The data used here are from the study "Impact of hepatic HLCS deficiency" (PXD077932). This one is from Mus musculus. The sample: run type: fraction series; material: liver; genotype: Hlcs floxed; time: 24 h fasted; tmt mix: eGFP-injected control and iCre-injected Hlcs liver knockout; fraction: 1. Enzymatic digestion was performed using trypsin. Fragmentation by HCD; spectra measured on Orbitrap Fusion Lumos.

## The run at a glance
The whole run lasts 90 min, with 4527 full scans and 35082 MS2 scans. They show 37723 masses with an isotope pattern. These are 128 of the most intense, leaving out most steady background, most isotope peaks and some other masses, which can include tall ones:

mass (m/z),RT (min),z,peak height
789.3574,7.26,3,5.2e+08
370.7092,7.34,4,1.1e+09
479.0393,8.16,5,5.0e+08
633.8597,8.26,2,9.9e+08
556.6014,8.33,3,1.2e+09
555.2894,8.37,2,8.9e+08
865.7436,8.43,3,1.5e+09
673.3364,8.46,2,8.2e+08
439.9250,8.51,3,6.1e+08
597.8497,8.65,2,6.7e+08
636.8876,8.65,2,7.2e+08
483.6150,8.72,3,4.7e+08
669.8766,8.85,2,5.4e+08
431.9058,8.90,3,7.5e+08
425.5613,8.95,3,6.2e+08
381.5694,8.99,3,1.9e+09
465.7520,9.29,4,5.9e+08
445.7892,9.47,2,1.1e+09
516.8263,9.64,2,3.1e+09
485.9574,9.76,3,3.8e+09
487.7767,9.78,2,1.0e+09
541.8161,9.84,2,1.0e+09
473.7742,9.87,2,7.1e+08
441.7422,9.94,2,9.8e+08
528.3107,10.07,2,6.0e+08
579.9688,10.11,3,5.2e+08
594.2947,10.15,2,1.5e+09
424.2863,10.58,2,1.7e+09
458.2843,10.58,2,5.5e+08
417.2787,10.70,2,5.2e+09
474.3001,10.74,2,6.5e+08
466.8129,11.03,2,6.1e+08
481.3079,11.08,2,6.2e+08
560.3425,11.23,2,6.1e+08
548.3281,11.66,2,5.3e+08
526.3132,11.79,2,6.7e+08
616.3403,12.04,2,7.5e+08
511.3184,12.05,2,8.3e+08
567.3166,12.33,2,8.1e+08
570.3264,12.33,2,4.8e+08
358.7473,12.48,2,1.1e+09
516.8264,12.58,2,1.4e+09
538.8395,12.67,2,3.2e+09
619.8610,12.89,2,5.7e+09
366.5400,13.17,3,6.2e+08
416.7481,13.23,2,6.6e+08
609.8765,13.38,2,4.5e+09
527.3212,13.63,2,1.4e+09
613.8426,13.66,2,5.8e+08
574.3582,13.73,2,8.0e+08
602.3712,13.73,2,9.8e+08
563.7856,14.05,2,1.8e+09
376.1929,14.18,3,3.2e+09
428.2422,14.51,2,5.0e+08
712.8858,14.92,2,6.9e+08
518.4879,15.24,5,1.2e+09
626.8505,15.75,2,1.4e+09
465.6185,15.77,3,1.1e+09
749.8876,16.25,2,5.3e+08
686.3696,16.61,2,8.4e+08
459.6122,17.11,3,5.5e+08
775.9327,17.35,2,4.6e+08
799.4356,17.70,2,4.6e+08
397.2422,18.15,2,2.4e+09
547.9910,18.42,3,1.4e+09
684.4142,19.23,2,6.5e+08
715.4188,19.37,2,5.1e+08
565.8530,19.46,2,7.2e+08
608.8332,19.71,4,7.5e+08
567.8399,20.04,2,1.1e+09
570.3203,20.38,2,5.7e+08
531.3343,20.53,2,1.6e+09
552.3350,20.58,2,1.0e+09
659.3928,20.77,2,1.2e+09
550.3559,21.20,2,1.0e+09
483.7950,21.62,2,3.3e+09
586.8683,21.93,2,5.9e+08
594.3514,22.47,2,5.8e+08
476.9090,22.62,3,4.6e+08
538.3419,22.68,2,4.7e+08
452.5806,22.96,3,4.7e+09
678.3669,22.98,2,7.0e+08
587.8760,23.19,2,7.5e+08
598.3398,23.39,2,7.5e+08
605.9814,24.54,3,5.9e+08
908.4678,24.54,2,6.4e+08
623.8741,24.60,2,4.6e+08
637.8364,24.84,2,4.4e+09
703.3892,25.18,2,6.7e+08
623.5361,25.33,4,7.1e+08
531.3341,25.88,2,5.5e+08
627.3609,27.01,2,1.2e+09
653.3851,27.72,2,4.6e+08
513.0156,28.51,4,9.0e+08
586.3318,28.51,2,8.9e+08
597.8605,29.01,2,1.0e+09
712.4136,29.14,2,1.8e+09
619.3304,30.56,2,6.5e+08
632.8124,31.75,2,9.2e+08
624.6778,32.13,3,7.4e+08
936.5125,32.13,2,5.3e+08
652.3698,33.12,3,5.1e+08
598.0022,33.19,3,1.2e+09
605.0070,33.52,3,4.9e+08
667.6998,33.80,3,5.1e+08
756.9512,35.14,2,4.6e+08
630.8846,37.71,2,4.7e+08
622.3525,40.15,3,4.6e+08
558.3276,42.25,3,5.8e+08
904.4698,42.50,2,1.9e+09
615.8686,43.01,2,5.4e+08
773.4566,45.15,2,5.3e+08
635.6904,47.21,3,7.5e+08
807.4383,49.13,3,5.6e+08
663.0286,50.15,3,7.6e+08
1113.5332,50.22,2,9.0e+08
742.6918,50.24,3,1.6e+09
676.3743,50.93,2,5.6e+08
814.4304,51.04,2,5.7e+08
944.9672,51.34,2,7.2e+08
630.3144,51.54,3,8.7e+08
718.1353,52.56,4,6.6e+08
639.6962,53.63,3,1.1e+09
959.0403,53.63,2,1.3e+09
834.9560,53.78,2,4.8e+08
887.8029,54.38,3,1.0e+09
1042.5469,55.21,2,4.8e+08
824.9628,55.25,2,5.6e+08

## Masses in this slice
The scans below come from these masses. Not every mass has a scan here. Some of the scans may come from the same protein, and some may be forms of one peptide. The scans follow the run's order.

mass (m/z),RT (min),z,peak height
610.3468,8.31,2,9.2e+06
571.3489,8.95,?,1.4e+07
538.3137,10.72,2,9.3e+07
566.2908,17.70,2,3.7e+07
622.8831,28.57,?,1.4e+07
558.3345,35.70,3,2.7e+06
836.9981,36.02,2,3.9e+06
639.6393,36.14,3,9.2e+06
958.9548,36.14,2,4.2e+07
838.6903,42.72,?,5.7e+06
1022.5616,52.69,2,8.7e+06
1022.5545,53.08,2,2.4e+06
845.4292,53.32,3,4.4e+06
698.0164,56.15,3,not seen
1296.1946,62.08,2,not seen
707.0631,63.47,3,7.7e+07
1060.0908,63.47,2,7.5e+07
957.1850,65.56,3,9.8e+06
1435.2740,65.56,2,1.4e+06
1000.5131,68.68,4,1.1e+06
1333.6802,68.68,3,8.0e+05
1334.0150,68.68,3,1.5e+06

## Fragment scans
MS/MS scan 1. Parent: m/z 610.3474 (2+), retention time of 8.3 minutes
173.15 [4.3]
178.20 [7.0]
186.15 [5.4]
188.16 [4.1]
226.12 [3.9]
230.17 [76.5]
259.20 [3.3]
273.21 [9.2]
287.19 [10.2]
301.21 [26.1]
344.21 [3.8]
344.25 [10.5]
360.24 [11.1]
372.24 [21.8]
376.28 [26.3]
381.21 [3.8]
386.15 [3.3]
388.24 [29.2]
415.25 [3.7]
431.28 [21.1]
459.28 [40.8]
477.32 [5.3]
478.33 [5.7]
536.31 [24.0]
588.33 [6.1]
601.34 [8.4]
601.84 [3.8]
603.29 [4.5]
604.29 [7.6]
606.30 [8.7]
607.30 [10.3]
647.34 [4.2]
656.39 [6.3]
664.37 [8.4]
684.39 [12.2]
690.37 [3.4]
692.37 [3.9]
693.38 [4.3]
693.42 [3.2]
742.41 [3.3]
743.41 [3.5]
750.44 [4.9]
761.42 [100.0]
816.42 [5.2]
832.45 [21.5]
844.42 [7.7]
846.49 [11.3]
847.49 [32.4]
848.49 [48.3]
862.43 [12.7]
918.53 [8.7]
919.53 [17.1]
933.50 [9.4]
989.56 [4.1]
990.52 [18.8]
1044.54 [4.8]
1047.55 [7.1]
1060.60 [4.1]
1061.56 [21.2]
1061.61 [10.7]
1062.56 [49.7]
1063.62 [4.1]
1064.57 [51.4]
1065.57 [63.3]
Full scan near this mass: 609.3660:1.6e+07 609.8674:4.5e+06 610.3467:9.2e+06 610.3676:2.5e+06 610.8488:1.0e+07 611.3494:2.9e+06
Ranked matches:
* [TMT6plex]-GTAPQC[Carbamidomethyl]K[TMT6plex] - secure
Source protein: C4b-binding protein (C4bpa, P08607)
Annotated peaks:
761.42  y(4)
230.17  tag ion
459.28  b(3)
388.24  b(2)
376.28  y(1)
536.31  y(2)
832.45  y(5)
431.28  a(3)
684.39  b(5)
360.24  a(2)
287.19  b(1)
933.50  y(6)
601.34  parent-H2O^2+
664.37  y(3)
844.42  b(6)
656.39  a(5)
816.42  a(6)
647.34  y(3)-NH3
381.21  y(4)^2+
601.84  parent-NH3^2+
743.41  y(4)-H2O
259.20  a(1)
386.15  internal PQC[Carbamidomethyl]

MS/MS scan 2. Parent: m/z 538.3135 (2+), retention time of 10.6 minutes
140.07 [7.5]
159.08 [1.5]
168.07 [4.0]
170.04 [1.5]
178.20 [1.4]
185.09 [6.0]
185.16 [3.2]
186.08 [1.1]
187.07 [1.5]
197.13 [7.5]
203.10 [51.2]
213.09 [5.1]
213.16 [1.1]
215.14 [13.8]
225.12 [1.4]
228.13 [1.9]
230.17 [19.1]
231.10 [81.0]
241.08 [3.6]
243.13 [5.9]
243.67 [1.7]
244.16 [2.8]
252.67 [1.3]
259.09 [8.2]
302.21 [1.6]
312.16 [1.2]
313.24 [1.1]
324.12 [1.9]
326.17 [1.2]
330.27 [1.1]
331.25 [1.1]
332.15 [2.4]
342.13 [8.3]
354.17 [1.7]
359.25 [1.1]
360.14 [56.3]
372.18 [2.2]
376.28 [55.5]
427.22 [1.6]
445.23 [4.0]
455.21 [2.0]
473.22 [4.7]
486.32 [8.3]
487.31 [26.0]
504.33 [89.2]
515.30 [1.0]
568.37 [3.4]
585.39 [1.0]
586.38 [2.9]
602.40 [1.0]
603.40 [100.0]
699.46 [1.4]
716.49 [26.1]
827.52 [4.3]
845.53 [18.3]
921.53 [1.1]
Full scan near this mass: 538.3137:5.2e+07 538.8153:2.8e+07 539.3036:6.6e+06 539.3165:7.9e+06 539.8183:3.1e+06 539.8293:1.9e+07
Ranked matches:
* TEEIVQK[TMT6plex] - secure
Source protein: Peroxisomal carnitine O-octanoyltransferase (Crot, Q9DC50)
Annotated peaks:
603.40  y(3)
504.33  y(2)
231.10  b(2)
360.14  b(3)
376.28  y(1)
203.10  a(2)
716.49  y(4)
487.31  y(2)-NH3
230.17  tag ion
845.53  y(5)
215.14  internal EI-CO
486.32  y(2)-H2O
342.13  b(3)-H2O
259.09  internal EE
243.13  internal EI
213.09  b(2)-H2O
473.22  b(4)
827.52  y(5)-H2O
445.23  a(4)
241.08  internal EE-H2O
185.16  internal IV-CO
586.38  y(3)-NH3
332.15  a(3)
372.18  internal EEI
455.21  b(4)-H2O
228.13  internal VQ
354.17  internal EEI-H2O
699.46  y(4)-NH3
225.12  internal EI-H2O
213.16  internal IV
359.25  y(1)-NH3
585.39  y(3)-H2O

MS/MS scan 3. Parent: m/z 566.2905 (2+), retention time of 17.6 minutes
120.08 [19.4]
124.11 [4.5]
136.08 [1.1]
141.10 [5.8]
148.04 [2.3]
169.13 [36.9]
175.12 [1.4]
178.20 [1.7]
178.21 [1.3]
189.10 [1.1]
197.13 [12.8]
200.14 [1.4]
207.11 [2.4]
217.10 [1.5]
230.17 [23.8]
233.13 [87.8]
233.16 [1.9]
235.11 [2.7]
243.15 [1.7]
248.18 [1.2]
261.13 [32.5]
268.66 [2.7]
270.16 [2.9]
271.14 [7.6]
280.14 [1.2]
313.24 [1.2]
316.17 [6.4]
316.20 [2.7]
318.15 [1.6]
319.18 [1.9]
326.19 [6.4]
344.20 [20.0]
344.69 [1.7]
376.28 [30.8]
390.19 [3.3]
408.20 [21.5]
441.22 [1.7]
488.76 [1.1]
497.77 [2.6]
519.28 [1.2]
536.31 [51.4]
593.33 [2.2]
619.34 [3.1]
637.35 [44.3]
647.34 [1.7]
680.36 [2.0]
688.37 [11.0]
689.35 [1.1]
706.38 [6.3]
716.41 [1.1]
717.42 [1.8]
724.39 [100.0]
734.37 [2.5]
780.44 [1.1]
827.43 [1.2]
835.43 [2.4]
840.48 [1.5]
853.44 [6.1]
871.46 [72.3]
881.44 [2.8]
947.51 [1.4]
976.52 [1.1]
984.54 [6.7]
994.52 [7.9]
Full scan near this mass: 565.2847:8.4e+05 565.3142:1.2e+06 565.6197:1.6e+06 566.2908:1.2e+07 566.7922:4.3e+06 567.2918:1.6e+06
Ranked matches:
* M[Oxidation]LFSTC[Carbamidomethyl]K[TMT6plex] - secure
Source protein: Peroxisomal carnitine O-octanoyltransferase (Crot, Q9DC50)
Annotated peaks:
724.39  y(4)
233.13  a(2)
871.46  y(5)
536.31  y(2)
637.35  y(3)
261.13  b(2)
376.28  y(1)
230.17  tag ion
408.20  b(3)
344.20  b(3)-CH4SO
120.08  immonium F
197.13  b(2)-CH4SO
984.54  y(6)
706.38  y(4)-H2O
853.44  y(5)-H2O
390.19  b(3)-H2O
619.34  y(3)-H2O
235.11  internal FS
207.11  internal FS-CO
217.10  internal FS-H2O
519.28  y(2)-NH3

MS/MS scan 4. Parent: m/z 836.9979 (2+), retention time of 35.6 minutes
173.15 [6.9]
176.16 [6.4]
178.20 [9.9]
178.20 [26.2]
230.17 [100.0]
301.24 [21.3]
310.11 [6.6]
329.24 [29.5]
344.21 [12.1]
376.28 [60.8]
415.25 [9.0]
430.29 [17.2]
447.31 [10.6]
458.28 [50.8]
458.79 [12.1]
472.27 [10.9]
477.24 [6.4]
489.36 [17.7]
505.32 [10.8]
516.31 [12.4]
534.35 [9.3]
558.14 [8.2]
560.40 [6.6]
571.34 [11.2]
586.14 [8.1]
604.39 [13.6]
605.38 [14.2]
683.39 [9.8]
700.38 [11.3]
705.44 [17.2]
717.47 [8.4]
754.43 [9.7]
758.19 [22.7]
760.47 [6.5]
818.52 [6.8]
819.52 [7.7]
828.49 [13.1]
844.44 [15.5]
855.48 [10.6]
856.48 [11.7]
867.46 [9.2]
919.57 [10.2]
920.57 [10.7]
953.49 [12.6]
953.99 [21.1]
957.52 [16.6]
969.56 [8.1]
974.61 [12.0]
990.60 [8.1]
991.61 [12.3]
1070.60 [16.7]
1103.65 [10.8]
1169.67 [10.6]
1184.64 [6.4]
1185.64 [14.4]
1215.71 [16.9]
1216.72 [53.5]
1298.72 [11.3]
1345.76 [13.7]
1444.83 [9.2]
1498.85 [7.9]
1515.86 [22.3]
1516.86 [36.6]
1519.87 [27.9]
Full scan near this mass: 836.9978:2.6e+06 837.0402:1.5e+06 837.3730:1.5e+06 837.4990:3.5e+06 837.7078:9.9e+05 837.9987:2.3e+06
Ranked matches:
* [TMT6plex]-VEPQATISEIK[TMT6plex] - secure
Source protein: Very-long-chain enoyl-CoA reductase (Tecr, Q9CY27)
Annotated peaks:
230.17  tag ion
376.28  y(1)
458.28  b(2)
329.24  b(1)
301.24  a(1)
489.36  y(2)
705.44  y(4)
430.29  a(2)
1215.71  y(9)
828.49  parent-NH3^2+
920.57  y(6) 13C
855.48  b(6)
919.57  y(6)
683.39  b(4)
754.43  b(5)
990.60  y(7)
818.52  y(5)
1184.64  b(9)

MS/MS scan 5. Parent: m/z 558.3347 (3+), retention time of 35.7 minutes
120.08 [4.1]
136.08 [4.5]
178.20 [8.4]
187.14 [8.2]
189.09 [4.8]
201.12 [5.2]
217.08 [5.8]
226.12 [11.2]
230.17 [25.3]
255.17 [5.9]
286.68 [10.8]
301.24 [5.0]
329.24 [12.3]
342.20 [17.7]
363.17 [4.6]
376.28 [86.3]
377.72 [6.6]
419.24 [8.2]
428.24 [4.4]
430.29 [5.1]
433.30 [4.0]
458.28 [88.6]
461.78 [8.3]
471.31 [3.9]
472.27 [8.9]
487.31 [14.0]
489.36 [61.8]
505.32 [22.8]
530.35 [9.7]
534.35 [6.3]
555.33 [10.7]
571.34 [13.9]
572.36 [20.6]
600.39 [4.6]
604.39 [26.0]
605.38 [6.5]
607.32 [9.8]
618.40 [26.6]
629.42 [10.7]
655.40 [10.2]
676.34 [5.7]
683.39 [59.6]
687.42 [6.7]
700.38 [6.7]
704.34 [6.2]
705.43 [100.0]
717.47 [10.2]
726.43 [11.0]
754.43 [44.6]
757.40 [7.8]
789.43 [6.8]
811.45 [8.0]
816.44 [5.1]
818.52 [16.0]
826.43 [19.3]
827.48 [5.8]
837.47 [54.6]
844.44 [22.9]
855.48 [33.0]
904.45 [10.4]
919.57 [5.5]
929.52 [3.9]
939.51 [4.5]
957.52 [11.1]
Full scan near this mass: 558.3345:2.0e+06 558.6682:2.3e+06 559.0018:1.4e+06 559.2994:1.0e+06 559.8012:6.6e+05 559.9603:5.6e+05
Same neutral mass as scan 4, in a different charge state and at about the same time. Shared peaks include scan 4's b(4), b(5), b(6), y(1), y(2), y(4), y(5) and y(6).
Ranked matches:
* [TMT6plex]-VEPQATISEIK[TMT6plex] - secure
Source protein: Very-long-chain enoyl-CoA reductase (Tecr, Q9CY27)
Annotated peaks:
705.43  y(4)
458.28  b(2)
376.28  y(1)
489.36  y(2)
683.39  b(4)
837.47  b(6)-H2O
754.43  b(5)
855.48  b(6)
618.40  y(3)
230.17  tag ion
818.52  y(5)
329.24  b(1)
226.12  internal PQ
726.43  a(5)
555.33  b(3)
655.40  a(4)
687.42  y(4)-H2O
217.08  internal SE
827.48  a(6)
919.57  y(6)
201.12  internal IS
430.29  a(2)
301.24  a(1)
189.09  internal SE-CO
600.39  y(3)-H2O

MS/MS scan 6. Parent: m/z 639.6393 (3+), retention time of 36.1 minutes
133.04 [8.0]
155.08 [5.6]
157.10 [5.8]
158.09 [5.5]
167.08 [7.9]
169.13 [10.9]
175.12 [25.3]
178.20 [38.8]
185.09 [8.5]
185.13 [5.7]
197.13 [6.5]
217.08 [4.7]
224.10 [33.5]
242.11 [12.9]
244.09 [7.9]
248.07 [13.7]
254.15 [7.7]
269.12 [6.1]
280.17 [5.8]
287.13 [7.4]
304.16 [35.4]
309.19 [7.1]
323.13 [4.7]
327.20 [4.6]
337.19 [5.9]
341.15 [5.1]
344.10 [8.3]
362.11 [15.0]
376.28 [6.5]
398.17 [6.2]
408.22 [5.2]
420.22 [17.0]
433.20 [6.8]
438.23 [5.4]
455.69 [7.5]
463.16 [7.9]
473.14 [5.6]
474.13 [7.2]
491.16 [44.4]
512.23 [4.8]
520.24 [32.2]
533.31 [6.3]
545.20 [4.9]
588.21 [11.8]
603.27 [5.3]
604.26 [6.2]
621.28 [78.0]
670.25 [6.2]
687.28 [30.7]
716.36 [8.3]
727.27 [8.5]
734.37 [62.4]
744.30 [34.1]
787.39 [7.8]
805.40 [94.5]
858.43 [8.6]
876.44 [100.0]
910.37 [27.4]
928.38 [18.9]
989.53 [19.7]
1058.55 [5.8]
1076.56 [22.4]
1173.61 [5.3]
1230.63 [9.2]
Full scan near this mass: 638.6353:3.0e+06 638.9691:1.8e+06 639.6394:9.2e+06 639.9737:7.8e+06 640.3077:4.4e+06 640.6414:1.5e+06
Ranked matches:
* C[Carbamidomethyl]SNEPVGPSIAALTSEER - secure
Source protein: Peroxisomal carnitine O-octanoyltransferase (Crot, Q9DC50)
Annotated peaks:
876.44  y(8)
805.40  y(7)
621.28  y(5)
734.37  y(6)
491.16  b(4)
304.16  y(2)
744.30  b(7)
224.10  internal GPS-H2O
520.24  y(4)
687.28  b(6)
910.37  b(9)-H2O
175.12  y(1)
1076.56  y(10)
989.53  y(9)
928.38  b(9)
362.11  b(3)
248.07  b(2)
242.11  internal GPS
588.21  b(5)
169.13  internal PV-CO
1230.63  y(12)
858.43  y(8)-H2O
727.27  b(7)-NH3
185.09  internal PS
344.10  b(3)-H2O
716.36  y(6)-H2O
133.04  a(1)
167.08  internal PS-H2O
244.09  internal NE
463.16  a(4)
787.39  y(7)-H2O
254.15  internal PVG
287.13  y(2)-NH3
474.13  b(4)-NH3
433.20  y(3)
197.13  internal PV
604.26  y(5)-NH3
670.25  b(6)-NH3
157.10  internal VG
1058.55  y(10)-H2O
185.13  internal IA
155.08  internal GP
473.14  b(4)-H2O
158.09  y(1)-NH3
438.23  internal PVGPS
603.27  y(5)-H2O
1173.61  y(11)
341.15  internal NEP
217.08  internal SE
323.13  internal NEP-H2O

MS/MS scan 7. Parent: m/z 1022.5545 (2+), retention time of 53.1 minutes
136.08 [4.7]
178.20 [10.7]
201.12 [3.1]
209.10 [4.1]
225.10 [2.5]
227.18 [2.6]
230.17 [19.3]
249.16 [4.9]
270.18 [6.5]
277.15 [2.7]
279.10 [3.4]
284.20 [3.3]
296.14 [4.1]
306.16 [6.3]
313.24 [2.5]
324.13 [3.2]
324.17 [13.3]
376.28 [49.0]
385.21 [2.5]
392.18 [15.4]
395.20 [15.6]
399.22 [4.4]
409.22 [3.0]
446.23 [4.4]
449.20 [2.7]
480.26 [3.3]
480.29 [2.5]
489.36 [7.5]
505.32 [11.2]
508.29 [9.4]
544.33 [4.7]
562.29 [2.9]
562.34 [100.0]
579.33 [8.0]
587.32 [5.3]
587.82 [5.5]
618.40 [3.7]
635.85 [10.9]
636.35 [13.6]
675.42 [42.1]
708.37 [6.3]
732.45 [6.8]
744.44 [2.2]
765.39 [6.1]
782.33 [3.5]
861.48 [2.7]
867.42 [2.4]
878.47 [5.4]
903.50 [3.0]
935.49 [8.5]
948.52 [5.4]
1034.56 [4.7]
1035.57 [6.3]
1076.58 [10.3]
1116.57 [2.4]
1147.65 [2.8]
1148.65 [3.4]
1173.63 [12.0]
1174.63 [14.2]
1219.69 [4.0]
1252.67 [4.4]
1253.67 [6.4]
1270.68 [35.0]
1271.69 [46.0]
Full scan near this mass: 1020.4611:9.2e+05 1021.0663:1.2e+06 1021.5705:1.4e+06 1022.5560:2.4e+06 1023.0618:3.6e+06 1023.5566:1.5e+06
Ranked matches:
* LYDILGVPPGASENELK[TMT6plex] - probable
Source protein: DnaJ homolog subfamily A member 2 (Dnaja2, Q9QYJ0)
Annotated peaks:
376.28  y(1)
1271.69  y(10) 13C
1270.68  y(10)
230.17  tag ion
392.18  b(3)
1174.63  y(9) 13C
636.35  y(10)^2+ 13C
1173.63  y(9)
635.85  y(10)^2+
1076.58  y(8)
489.36  y(2)
732.45  y(4)
270.18  internal LGV
1253.67  y(10)-H2O 13C
587.82  y(9)^2+ 13C
948.52  y(6)
587.32  y(9)^2+
249.16  a(2)
136.08  immonium Y
1252.67  y(10)-H2O
399.22  internal DILG
618.40  y(3)
284.20  internal ILG
277.15  b(2)
861.48  y(5)

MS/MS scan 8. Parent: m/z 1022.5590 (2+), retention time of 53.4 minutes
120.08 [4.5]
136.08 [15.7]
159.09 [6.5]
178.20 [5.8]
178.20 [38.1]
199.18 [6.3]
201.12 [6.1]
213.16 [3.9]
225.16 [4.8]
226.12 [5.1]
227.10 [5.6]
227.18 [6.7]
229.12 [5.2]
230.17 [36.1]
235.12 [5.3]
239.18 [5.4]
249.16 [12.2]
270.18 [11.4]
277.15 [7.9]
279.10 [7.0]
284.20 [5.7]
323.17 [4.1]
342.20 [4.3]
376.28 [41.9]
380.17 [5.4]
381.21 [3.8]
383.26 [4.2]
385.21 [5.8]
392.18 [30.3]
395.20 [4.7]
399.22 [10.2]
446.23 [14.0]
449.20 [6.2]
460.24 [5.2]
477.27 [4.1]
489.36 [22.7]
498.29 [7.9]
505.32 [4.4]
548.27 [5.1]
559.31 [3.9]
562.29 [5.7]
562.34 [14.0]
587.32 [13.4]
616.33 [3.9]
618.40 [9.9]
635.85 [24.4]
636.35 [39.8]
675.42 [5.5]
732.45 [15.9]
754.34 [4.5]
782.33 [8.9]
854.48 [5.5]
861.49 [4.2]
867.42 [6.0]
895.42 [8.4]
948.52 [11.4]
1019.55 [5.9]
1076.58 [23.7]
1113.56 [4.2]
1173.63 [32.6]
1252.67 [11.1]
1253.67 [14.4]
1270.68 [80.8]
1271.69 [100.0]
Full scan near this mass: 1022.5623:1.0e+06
Same precursor as scan 7 and at about the same time. The peaks in common include scan 7's y(4), y(5), y(6), y(8), y(9), y(9)^2+, y(10) and y(10)^2+.
Ranked matches:
* LYDILGVPPGASENELK[TMT6plex] - secure
Source protein: DnaJ homolog subfamily A member 2 (Dnaja2, Q9QYJ0)
Annotated peaks:
1271.69  y(10) 13C
1270.68  y(10)
376.28  y(1)
230.17  tag ion
1173.63  y(9)
392.18  b(3)
635.85  y(10)^2+
1076.58  y(8)
489.36  y(2)
732.45  y(4)
136.08  immonium Y
1253.67  y(10)-H2O 13C
587.32  y(9)^2+
249.16  a(2)
270.18  internal LGV
948.52  y(6)
1252.67  y(10)-H2O
399.22  internal DILG
618.40  y(3)
277.15  b(2)
279.10  internal YD
227.18  internal IL
199.18  internal IL-CO
201.12  internal DI-CO
1019.55  y(7)
284.20  internal ILG
229.12  internal DI
226.12  internal PGA
342.20  internal DIL
861.49  y(5)
383.26  internal ILGV
323.17  internal PPGA

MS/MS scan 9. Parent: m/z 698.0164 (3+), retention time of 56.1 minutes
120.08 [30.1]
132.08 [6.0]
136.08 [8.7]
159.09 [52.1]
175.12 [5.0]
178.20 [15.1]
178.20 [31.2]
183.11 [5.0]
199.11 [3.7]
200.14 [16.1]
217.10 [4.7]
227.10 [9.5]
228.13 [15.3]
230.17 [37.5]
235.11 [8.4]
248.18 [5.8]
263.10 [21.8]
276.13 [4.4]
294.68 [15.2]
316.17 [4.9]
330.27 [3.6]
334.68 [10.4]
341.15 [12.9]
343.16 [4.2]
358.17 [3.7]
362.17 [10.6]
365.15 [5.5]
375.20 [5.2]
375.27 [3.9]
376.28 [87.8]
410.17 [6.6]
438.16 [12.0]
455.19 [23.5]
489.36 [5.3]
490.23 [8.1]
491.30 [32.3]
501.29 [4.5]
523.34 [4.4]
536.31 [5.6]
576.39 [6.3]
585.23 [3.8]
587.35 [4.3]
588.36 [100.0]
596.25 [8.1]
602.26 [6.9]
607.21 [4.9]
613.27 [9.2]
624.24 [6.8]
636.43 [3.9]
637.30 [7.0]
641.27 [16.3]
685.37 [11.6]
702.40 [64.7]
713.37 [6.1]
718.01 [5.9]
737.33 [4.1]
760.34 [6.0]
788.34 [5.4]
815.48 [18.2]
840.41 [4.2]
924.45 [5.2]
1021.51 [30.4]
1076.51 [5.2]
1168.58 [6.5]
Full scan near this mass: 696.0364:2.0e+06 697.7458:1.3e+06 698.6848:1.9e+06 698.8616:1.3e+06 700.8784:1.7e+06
Ranked matches:
* FDVQFPENNWINPDK[TMT6plex] - secure
Source protein: DnaJ homolog subfamily A member 2 (Dnaja2, Q9QYJ0)
Annotated peaks:
588.36  y(3)
376.28  y(1)
702.40  y(4)
159.09  immonium W
230.17  tag ion
491.30  y(2)
120.08  immonium F
455.19  internal PENN
263.10  b(2)
815.48  y(5)
641.27  internal PENNW
200.14  internal VQ-CO
228.13  internal VQ
294.68  y(3)^2+
341.15  internal PEN
685.37  y(4)-NH3
362.17  b(3)
227.10  internal PE
235.11  a(2)
490.23  b(4)
637.30  b(5)
375.20  internal VQF
501.29  y(6)^2+
276.13  internal QF
343.16  internal DVQ
199.11  internal PE-CO

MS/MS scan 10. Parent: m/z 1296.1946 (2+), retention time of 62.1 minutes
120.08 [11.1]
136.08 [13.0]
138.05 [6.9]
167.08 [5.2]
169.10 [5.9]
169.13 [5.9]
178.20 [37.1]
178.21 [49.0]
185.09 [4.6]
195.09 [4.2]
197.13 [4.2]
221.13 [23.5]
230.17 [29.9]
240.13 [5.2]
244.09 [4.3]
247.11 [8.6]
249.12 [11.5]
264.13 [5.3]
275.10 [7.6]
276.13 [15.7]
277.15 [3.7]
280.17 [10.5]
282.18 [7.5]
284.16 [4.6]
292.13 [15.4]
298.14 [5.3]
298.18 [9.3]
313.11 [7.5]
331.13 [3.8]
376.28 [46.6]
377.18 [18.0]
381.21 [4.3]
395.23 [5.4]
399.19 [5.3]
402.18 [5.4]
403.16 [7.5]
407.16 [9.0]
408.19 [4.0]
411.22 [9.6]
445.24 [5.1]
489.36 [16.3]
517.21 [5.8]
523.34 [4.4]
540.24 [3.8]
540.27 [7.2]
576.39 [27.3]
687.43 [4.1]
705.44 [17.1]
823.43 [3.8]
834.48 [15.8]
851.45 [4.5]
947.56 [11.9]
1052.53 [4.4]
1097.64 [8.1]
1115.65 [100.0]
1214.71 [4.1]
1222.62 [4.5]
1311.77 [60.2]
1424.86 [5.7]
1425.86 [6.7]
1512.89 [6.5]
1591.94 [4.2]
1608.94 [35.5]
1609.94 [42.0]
Ranked matches:
* TFQYQDSLPSLPVPALEESLK[TMT6plex] - secure
Source protein: Peroxisomal carnitine O-octanoyltransferase (Crot, Q9DC50)
Annotated peaks:
1115.65  y(8)
1311.77  y(10)
376.28  y(1)
1609.94  y(13) 13C
1608.94  y(13)
230.17  tag ion
576.39  y(3)
221.13  a(2)
377.18  b(3)
705.44  y(4)
489.36  y(2)
834.48  y(5)
276.13  internal FQ
292.13  internal QY
136.08  immonium Y
947.56  y(6)
249.12  b(2)
120.08  immonium F
280.17  internal SLP-H2O
411.22  internal PALE
298.18  internal SLP
407.16  internal YQD
1097.64  y(8)-H2O
282.18  internal PAL
313.11  internal QDS-H2O
540.27  internal PALEE
1425.86  y(11) 13C
169.10  internal PA
169.13  internal PV-CO
1424.86  y(11)
395.23  internal PSLP
264.13  internal QY-CO
167.08  internal PS-H2O
185.09  internal PS
244.09  internal QD
197.13  internal PV
687.43  y(4)-H2O
1214.71  y(9)
331.13  internal QDS
540.24  b(4)

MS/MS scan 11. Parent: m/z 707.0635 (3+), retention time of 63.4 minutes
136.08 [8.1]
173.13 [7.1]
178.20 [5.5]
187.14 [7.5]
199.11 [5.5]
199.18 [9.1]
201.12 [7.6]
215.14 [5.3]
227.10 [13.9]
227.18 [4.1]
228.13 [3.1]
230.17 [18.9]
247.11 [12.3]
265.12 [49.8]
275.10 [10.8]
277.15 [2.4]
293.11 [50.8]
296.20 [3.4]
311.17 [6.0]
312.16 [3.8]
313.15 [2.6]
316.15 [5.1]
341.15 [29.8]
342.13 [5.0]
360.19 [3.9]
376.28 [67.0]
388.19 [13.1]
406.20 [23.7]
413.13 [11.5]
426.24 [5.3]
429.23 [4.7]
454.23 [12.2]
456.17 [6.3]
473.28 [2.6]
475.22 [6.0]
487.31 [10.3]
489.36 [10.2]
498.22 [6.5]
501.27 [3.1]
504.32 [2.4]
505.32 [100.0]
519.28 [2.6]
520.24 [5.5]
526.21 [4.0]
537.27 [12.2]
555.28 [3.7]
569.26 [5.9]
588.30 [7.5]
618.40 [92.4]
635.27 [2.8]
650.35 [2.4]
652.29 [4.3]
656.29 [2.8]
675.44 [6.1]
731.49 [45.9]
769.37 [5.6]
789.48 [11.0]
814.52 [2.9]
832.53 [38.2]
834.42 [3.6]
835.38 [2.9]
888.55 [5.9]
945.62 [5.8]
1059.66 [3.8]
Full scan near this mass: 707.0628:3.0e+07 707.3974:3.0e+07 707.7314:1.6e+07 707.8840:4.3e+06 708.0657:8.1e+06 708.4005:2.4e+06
Ranked matches:
* EYLISLDPENLTLLEK[TMT6plex] - secure
Source protein: Peroxisomal carnitine O-octanoyltransferase (Crot, Q9DC50)
Annotated peaks:
505.32  y(2)
618.40  y(3)
376.28  y(1)
293.11  b(2)
265.12  a(2)
731.49  y(4)
832.53  y(5)
341.15  internal PEN
406.20  b(3)
230.17  tag ion
227.10  internal PE
388.19  b(3)-H2O
454.23  internal PENL
275.10  b(2)-H2O
487.31  y(2)-H2O
199.18  internal LI-CO
136.08  immonium Y
201.12  internal IS
187.14  internal LT-CO
588.30  b(5)-H2O
173.13  internal IS-CO
456.17  internal DPEN
945.62  y(6)
199.11  internal PE-CO
215.14  internal LT
316.15  internal SLD
342.13  internal DPE
429.23  internal ISLD
227.18  internal LI
1059.66  y(7)
555.28  internal PENLT
834.42  b(7)
501.27  b(4)-H2O
228.13  internal NL
814.52  y(5)-H2O
519.28  b(4)
277.15  internal YL

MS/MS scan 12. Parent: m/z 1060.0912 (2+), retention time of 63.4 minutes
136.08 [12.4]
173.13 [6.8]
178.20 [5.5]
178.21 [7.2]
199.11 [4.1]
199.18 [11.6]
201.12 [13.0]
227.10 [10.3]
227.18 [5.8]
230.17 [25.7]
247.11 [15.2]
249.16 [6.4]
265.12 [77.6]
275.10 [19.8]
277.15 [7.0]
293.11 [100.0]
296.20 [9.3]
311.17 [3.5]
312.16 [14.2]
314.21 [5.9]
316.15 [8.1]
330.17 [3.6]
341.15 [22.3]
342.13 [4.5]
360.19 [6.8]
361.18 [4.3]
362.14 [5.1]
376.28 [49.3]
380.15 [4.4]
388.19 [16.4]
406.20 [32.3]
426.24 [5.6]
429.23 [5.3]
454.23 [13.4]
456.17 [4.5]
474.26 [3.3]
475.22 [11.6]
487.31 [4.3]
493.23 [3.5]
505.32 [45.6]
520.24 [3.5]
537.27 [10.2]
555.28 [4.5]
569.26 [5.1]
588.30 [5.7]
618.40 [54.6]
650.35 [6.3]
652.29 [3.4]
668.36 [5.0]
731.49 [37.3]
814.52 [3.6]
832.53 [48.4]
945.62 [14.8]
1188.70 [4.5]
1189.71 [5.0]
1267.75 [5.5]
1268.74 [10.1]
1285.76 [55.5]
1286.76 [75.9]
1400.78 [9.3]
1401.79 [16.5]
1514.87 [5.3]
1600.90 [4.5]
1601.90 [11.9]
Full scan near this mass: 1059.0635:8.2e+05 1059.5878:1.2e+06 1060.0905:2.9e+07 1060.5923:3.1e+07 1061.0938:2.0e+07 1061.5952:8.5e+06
Same neutral mass as scan 11, in a different charge state and at about the same time. The peaks in common include that scan's b(2), b(3), y(1), y(2), y(3), y(4), y(5) and y(6).
Ranked matches:
* EYLISLDPENLTLLEK[TMT6plex] - secure
Source protein: Peroxisomal carnitine O-octanoyltransferase (Crot, Q9DC50)
Annotated peaks:
293.11  b(2)
265.12  a(2)
1286.76  y(9) 13C
1285.76  y(9)
618.40  y(3)
376.28  y(1)
832.53  y(5)
505.32  y(2)
731.49  y(4)
406.20  b(3)
230.17  tag ion
341.15  internal PEN
275.10  b(2)-H2O
388.19  b(3)-H2O
945.62  y(6)
454.23  internal PENL
201.12  internal IS
136.08  immonium Y
199.18  internal LI-CO
227.10  internal PE
1400.78  y(10)
296.20  internal LIS-H2O
316.15  internal SLD
277.15  internal YL
173.13  internal IS-CO
249.16  internal YL-CO
314.21  internal LIS
227.18  internal LI
588.30  b(5)-H2O
1267.75  y(9)-H2O
429.23  internal ISLD
1189.71  y(8) 13C
668.36  internal PENLTL
555.28  internal PENLT
342.13  internal DPE
1188.70  y(8)
1600.90  y(12)
456.17  internal DPEN
487.31  y(2)-H2O
199.11  internal PE-CO
814.52  y(5)-H2O

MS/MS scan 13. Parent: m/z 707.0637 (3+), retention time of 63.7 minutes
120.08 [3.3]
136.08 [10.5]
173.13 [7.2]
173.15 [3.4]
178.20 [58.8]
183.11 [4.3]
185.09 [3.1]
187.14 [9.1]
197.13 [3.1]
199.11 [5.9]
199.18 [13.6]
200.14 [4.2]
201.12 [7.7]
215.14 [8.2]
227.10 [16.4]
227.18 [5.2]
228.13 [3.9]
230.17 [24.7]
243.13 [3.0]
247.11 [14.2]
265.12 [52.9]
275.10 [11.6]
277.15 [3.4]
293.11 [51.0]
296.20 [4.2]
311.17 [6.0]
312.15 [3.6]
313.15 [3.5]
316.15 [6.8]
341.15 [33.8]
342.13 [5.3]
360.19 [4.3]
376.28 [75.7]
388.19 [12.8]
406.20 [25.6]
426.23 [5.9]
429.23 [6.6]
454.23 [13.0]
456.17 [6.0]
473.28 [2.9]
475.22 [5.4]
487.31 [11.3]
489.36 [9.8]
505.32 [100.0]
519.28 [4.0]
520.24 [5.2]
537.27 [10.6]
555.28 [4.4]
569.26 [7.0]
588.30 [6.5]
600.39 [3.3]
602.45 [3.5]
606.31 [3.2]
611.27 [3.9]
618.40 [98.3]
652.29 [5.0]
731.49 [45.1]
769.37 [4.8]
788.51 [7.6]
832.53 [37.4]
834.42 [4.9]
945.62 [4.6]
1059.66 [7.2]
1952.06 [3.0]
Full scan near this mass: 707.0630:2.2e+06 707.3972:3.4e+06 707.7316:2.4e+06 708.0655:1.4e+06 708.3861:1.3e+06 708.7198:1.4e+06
The same precursor as scan 11 and at about the same time. Recurring here: scan 11's b(7), y(1), y(2), y(3), y(4), y(5), y(6) and y(7).
Ranked matches:
* EYLISLDPENLTLLEK[TMT6plex] - secure
Source protein: Peroxisomal carnitine O-octanoyltransferase (Crot, Q9DC50)
Annotated peaks:
505.32  y(2)
618.40  y(3)
376.28  y(1)
265.12  a(2)
293.11  b(2)
731.49  y(4)
832.53  y(5)
341.15  internal PEN
406.20  b(3)
230.17  tag ion
227.10  internal PE
199.18  internal LI-CO
454.23  internal PENL
388.19  b(3)-H2O
275.10  b(2)-H2O
487.31  y(2)-H2O
136.08  immonium Y
187.14  internal LT-CO
215.14  internal LT
201.12  internal IS
173.13  internal IS-CO
1059.66  y(7)
316.15  internal SLD
429.23  internal ISLD
588.30  b(5)-H2O
456.17  internal DPEN
199.11  internal PE-CO
342.13  internal DPE
227.18  internal LI
834.42  b(7)
945.62  y(6)
555.28  internal PENLT
183.11  internal IS-H2O
200.14  internal NL-CO
519.28  b(4)
228.13  internal NL
277.15  internal YL
600.39  y(3)-H2O
606.31  b(5)
197.13  internal LT-H2O
243.13  internal LE

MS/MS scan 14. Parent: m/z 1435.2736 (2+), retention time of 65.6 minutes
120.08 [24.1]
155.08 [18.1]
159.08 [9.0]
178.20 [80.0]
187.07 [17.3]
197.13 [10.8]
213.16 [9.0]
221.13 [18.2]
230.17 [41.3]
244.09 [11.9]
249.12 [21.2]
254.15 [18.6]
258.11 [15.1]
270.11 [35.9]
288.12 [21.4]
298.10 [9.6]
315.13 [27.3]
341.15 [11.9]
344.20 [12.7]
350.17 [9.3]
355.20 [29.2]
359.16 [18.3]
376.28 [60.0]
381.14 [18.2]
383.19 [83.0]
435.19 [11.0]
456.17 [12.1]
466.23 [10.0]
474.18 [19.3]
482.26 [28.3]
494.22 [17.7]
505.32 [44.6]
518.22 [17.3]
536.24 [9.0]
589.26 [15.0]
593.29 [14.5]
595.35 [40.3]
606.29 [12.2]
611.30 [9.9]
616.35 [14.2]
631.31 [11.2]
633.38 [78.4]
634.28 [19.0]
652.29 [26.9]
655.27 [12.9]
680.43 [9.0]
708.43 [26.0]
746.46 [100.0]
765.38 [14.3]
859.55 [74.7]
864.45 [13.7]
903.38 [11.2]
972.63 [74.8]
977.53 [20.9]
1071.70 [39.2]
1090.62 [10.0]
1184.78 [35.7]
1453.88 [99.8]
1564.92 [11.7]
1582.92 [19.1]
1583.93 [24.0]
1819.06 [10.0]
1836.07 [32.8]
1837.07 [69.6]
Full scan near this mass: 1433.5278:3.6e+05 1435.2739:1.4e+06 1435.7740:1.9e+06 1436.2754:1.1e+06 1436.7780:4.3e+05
Ranked matches:
* ITFTGEADQAPGVEPGDIVLLLQEK[TMT6plex] - probable
Source protein: DnaJ homolog subfamily A member 2 (Dnaja2, Q9QYJ0)
Annotated peaks:
746.46  y(4)
1453.88  y(11)
383.19  internal PGVE
633.38  y(3)
972.63  y(6)
859.55  y(5)
1837.07  y(15) 13C
376.28  y(1)
505.32  y(2)
230.17  tag ion
595.35  internal PGDIVL
1071.70  y(7)
270.11  internal PGD
1184.78  y(8)
1836.07  y(15)
482.26  internal PGDIV
315.13  internal ADQ
120.08  immonium F
1583.93  y(12) 13C
288.12  internal TGE
249.12  internal TF
1582.92  y(12)
254.15  internal PGV
359.16  internal TGEA
221.13  internal TF-CO
155.08  internal PG
187.07  internal GE
258.11  internal QE
616.35  y(3)-NH3
344.20  b(3)-H2O
244.09  internal DQ
1564.92  y(12)-H2O
631.31  b(6)-H2O
435.19  internal FTGE
197.13  b(2)-H2O
1819.06  y(15)-NH3
350.17  internal TFT
213.16  internal IV
159.08  internal TG

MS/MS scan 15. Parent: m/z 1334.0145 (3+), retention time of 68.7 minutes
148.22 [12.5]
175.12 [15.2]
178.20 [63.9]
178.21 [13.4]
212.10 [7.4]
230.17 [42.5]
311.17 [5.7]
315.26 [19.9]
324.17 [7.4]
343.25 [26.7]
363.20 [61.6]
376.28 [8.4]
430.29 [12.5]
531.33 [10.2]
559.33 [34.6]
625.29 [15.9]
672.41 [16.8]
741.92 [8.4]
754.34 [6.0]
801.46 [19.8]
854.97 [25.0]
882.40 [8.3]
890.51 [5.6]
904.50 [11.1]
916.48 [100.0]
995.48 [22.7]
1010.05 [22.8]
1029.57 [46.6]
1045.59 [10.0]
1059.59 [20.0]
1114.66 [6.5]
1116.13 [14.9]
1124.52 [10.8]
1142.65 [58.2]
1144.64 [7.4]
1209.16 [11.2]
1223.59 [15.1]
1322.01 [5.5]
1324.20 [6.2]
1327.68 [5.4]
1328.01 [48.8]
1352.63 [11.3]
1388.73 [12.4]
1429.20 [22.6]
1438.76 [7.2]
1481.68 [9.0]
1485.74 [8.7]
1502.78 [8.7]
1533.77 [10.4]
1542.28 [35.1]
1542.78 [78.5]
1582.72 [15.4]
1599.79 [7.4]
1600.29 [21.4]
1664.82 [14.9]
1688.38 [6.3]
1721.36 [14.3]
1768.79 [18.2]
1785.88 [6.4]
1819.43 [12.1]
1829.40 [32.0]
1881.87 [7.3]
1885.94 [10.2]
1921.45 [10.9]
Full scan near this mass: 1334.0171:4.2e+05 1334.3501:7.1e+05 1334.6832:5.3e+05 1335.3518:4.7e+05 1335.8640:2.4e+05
Ranked matches:
* [TMT6plex]-LSELEDLLPSRPEVPNVIGETEEVELQEFDSTR at M+1 - probable
Source protein: DnaJ homolog subfamily A member 2 (Dnaja2, Q9QYJ0)
Annotated peaks:
916.48  b(6)
1542.78  y(27)^2+ 13C
363.20  y(3)
1142.65  b(8)
1328.01  parent-NH3^3+
1029.57  b(7)
230.17  tag ion
1542.28  y(27)^2+
559.33  b(3)
343.25  b(1)
854.97  b(13)^2+
1010.05  b(16)^2+
995.48  y(8)
1429.20  y(25)^2+
1600.29  y(28)^2+ 13C
1059.59  b(17)^2+
315.26  a(1)
801.46  b(5)
1768.79  y(15)
672.41  b(4)
625.29  y(5)
1582.72  y(13)
175.12  y(1)
1223.59  y(10)
1116.13  b(18)^2+
430.29  b(2)
1388.73  b(23)^2+
1352.63  y(11)
1209.16  b(20)^2+
904.50  b(14)^2+
1124.52  y(9)
1533.77  y(27)-NH3^2+
531.33  a(3)
1481.68  y(12)
1502.78  b(25)^2+
1485.74  y(26)^2+
741.92  b(11)^2+
882.40  y(7)
1599.79  y(28)^2+
1144.64  b(19)^2+
212.10  internal PN
1881.87  y(16)
1114.66  a(8)
1324.20  b(22)^2+
754.34  y(6)
311.17  internal VPN
1327.68  parent-H2O^3+

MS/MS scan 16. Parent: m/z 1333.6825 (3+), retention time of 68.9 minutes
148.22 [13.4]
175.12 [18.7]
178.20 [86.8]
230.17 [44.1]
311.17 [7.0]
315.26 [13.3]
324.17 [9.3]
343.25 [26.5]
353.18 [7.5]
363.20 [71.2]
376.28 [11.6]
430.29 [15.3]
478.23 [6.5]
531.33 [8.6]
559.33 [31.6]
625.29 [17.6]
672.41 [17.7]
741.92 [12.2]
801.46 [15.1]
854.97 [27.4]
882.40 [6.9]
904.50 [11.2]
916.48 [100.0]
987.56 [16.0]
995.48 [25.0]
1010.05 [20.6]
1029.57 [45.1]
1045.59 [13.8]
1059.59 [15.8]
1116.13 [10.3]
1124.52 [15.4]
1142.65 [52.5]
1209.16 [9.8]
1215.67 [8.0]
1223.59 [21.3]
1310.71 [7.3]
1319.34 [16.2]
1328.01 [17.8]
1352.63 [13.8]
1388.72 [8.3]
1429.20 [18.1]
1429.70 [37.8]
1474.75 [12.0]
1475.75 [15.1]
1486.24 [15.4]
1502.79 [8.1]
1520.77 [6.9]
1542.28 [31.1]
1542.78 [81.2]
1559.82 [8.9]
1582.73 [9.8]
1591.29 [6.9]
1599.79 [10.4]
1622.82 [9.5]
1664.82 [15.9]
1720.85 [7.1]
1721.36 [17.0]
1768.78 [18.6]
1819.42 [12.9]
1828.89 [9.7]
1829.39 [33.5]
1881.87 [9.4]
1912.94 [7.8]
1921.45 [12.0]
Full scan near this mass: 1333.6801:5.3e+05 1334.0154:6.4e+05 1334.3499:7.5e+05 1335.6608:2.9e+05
Ranked matches:
* [TMT6plex]-LSELEDLLPSRPEVPNVIGETEEVELQEFDSTR - secure
Source protein: DnaJ homolog subfamily A member 2 (Dnaja2, Q9QYJ0)
Annotated peaks:
916.48  b(6)
1542.78  y(27)^2+ 13C
363.20  y(3)
1142.65  b(8)
1029.57  b(7)
230.17  tag ion
1429.70  y(25)^2+ 13C
1829.39  y(32)^2+ 13C
559.33  b(3)
1542.28  y(27)^2+
854.97  b(13)^2+
343.25  b(1)
995.48  y(8)
1223.59  y(10)
1010.05  b(16)^2+
175.12  y(1)
1768.78  y(15)
1429.20  y(25)^2+
1328.01  parent-NH3^3+
672.41  b(4)
625.29  y(5)
1721.36  y(30)^2+ 13C
1059.59  b(17)^2+
1124.52  y(9)
430.29  b(2)
801.46  b(5)
1352.63  y(11)
315.26  a(1)
741.92  b(11)^2+
904.50  b(14)^2+
1599.79  y(28)^2+
1116.13  b(18)^2+
1209.16  b(20)^2+
1582.73  y(13)
1828.89  y(32)^2+
1881.87  y(16)
531.33  a(3)
1388.72  b(23)^2+
1502.79  b(25)^2+
1720.85  y(30)^2+
311.17  internal VPN
882.40  y(7)
1591.29  y(28)-NH3^2+
478.23  y(4)

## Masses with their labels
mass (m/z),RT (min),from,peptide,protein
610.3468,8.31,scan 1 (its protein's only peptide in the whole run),[TMT6plex]-GTAPQC[Carbamidomethyl]K[TMT6plex],C4bpa (rests on one peptide)
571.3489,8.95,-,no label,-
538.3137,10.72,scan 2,TEEIVQK[TMT6plex],Crot
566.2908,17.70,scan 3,M[Oxidation]LFSTC[Carbamidomethyl]K[TMT6plex],Crot
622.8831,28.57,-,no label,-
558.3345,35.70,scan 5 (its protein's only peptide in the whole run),[TMT6plex]-VEPQATISEIK[TMT6plex],Tecr (rests on one peptide)
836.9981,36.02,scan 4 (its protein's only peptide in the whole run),[TMT6plex]-VEPQATISEIK[TMT6plex],Tecr (rests on one peptide)
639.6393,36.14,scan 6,C[Carbamidomethyl]SNEPVGPSIAALTSEER,Crot
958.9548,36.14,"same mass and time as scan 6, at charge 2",C[Carbamidomethyl]SNEPVGPSIAALTSEER,Crot
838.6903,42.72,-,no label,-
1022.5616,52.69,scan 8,LYDILGVPPGASENELK[TMT6plex],Dnaja2
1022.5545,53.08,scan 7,LYDILGVPPGASENELK[TMT6plex],Dnaja2
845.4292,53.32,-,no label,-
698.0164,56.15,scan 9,FDVQFPENNWINPDK[TMT6plex],Dnaja2
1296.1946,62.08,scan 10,TFQYQDSLPSLPVPALEESLK[TMT6plex],Crot
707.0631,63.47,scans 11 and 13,EYLISLDPENLTLLEK[TMT6plex],Crot
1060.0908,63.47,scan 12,EYLISLDPENLTLLEK[TMT6plex],Crot
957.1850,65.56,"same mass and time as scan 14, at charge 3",ITFTGEADQAPGVEPGDIVLLLQEK[TMT6plex],Dnaja2
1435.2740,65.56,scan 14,ITFTGEADQAPGVEPGDIVLLLQEK[TMT6plex],Dnaja2
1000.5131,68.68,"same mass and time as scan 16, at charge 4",[TMT6plex]-LSELEDLLPSRPEVPNVIGETEEVELQEFDSTR,Dnaja2
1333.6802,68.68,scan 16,[TMT6plex]-LSELEDLLPSRPEVPNVIGETEEVELQEFDSTR,Dnaja2
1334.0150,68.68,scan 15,[TMT6plex]-LSELEDLLPSRPEVPNVIGETEEVELQEFDSTR at M+1,Dnaja2

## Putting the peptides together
- Scans 2, 3, 6, 10, 11, 12 and 13: 5 peptides of Peroxisomal carnitine O-octanoyltransferase (Crot, Q9DC50). These scans cover residues 13-33, 51-57, 161-167, 228-245 and 253-268 of its 612 residues.
- Scans 7, 8, 9, 14, 15 and 16: 4 peptides of DnaJ homolog subfamily A member 2 (Dnaja2, Q9QYJ0). These scans cover residues 9-25, 231-255 and 333-380 of its 412 residues.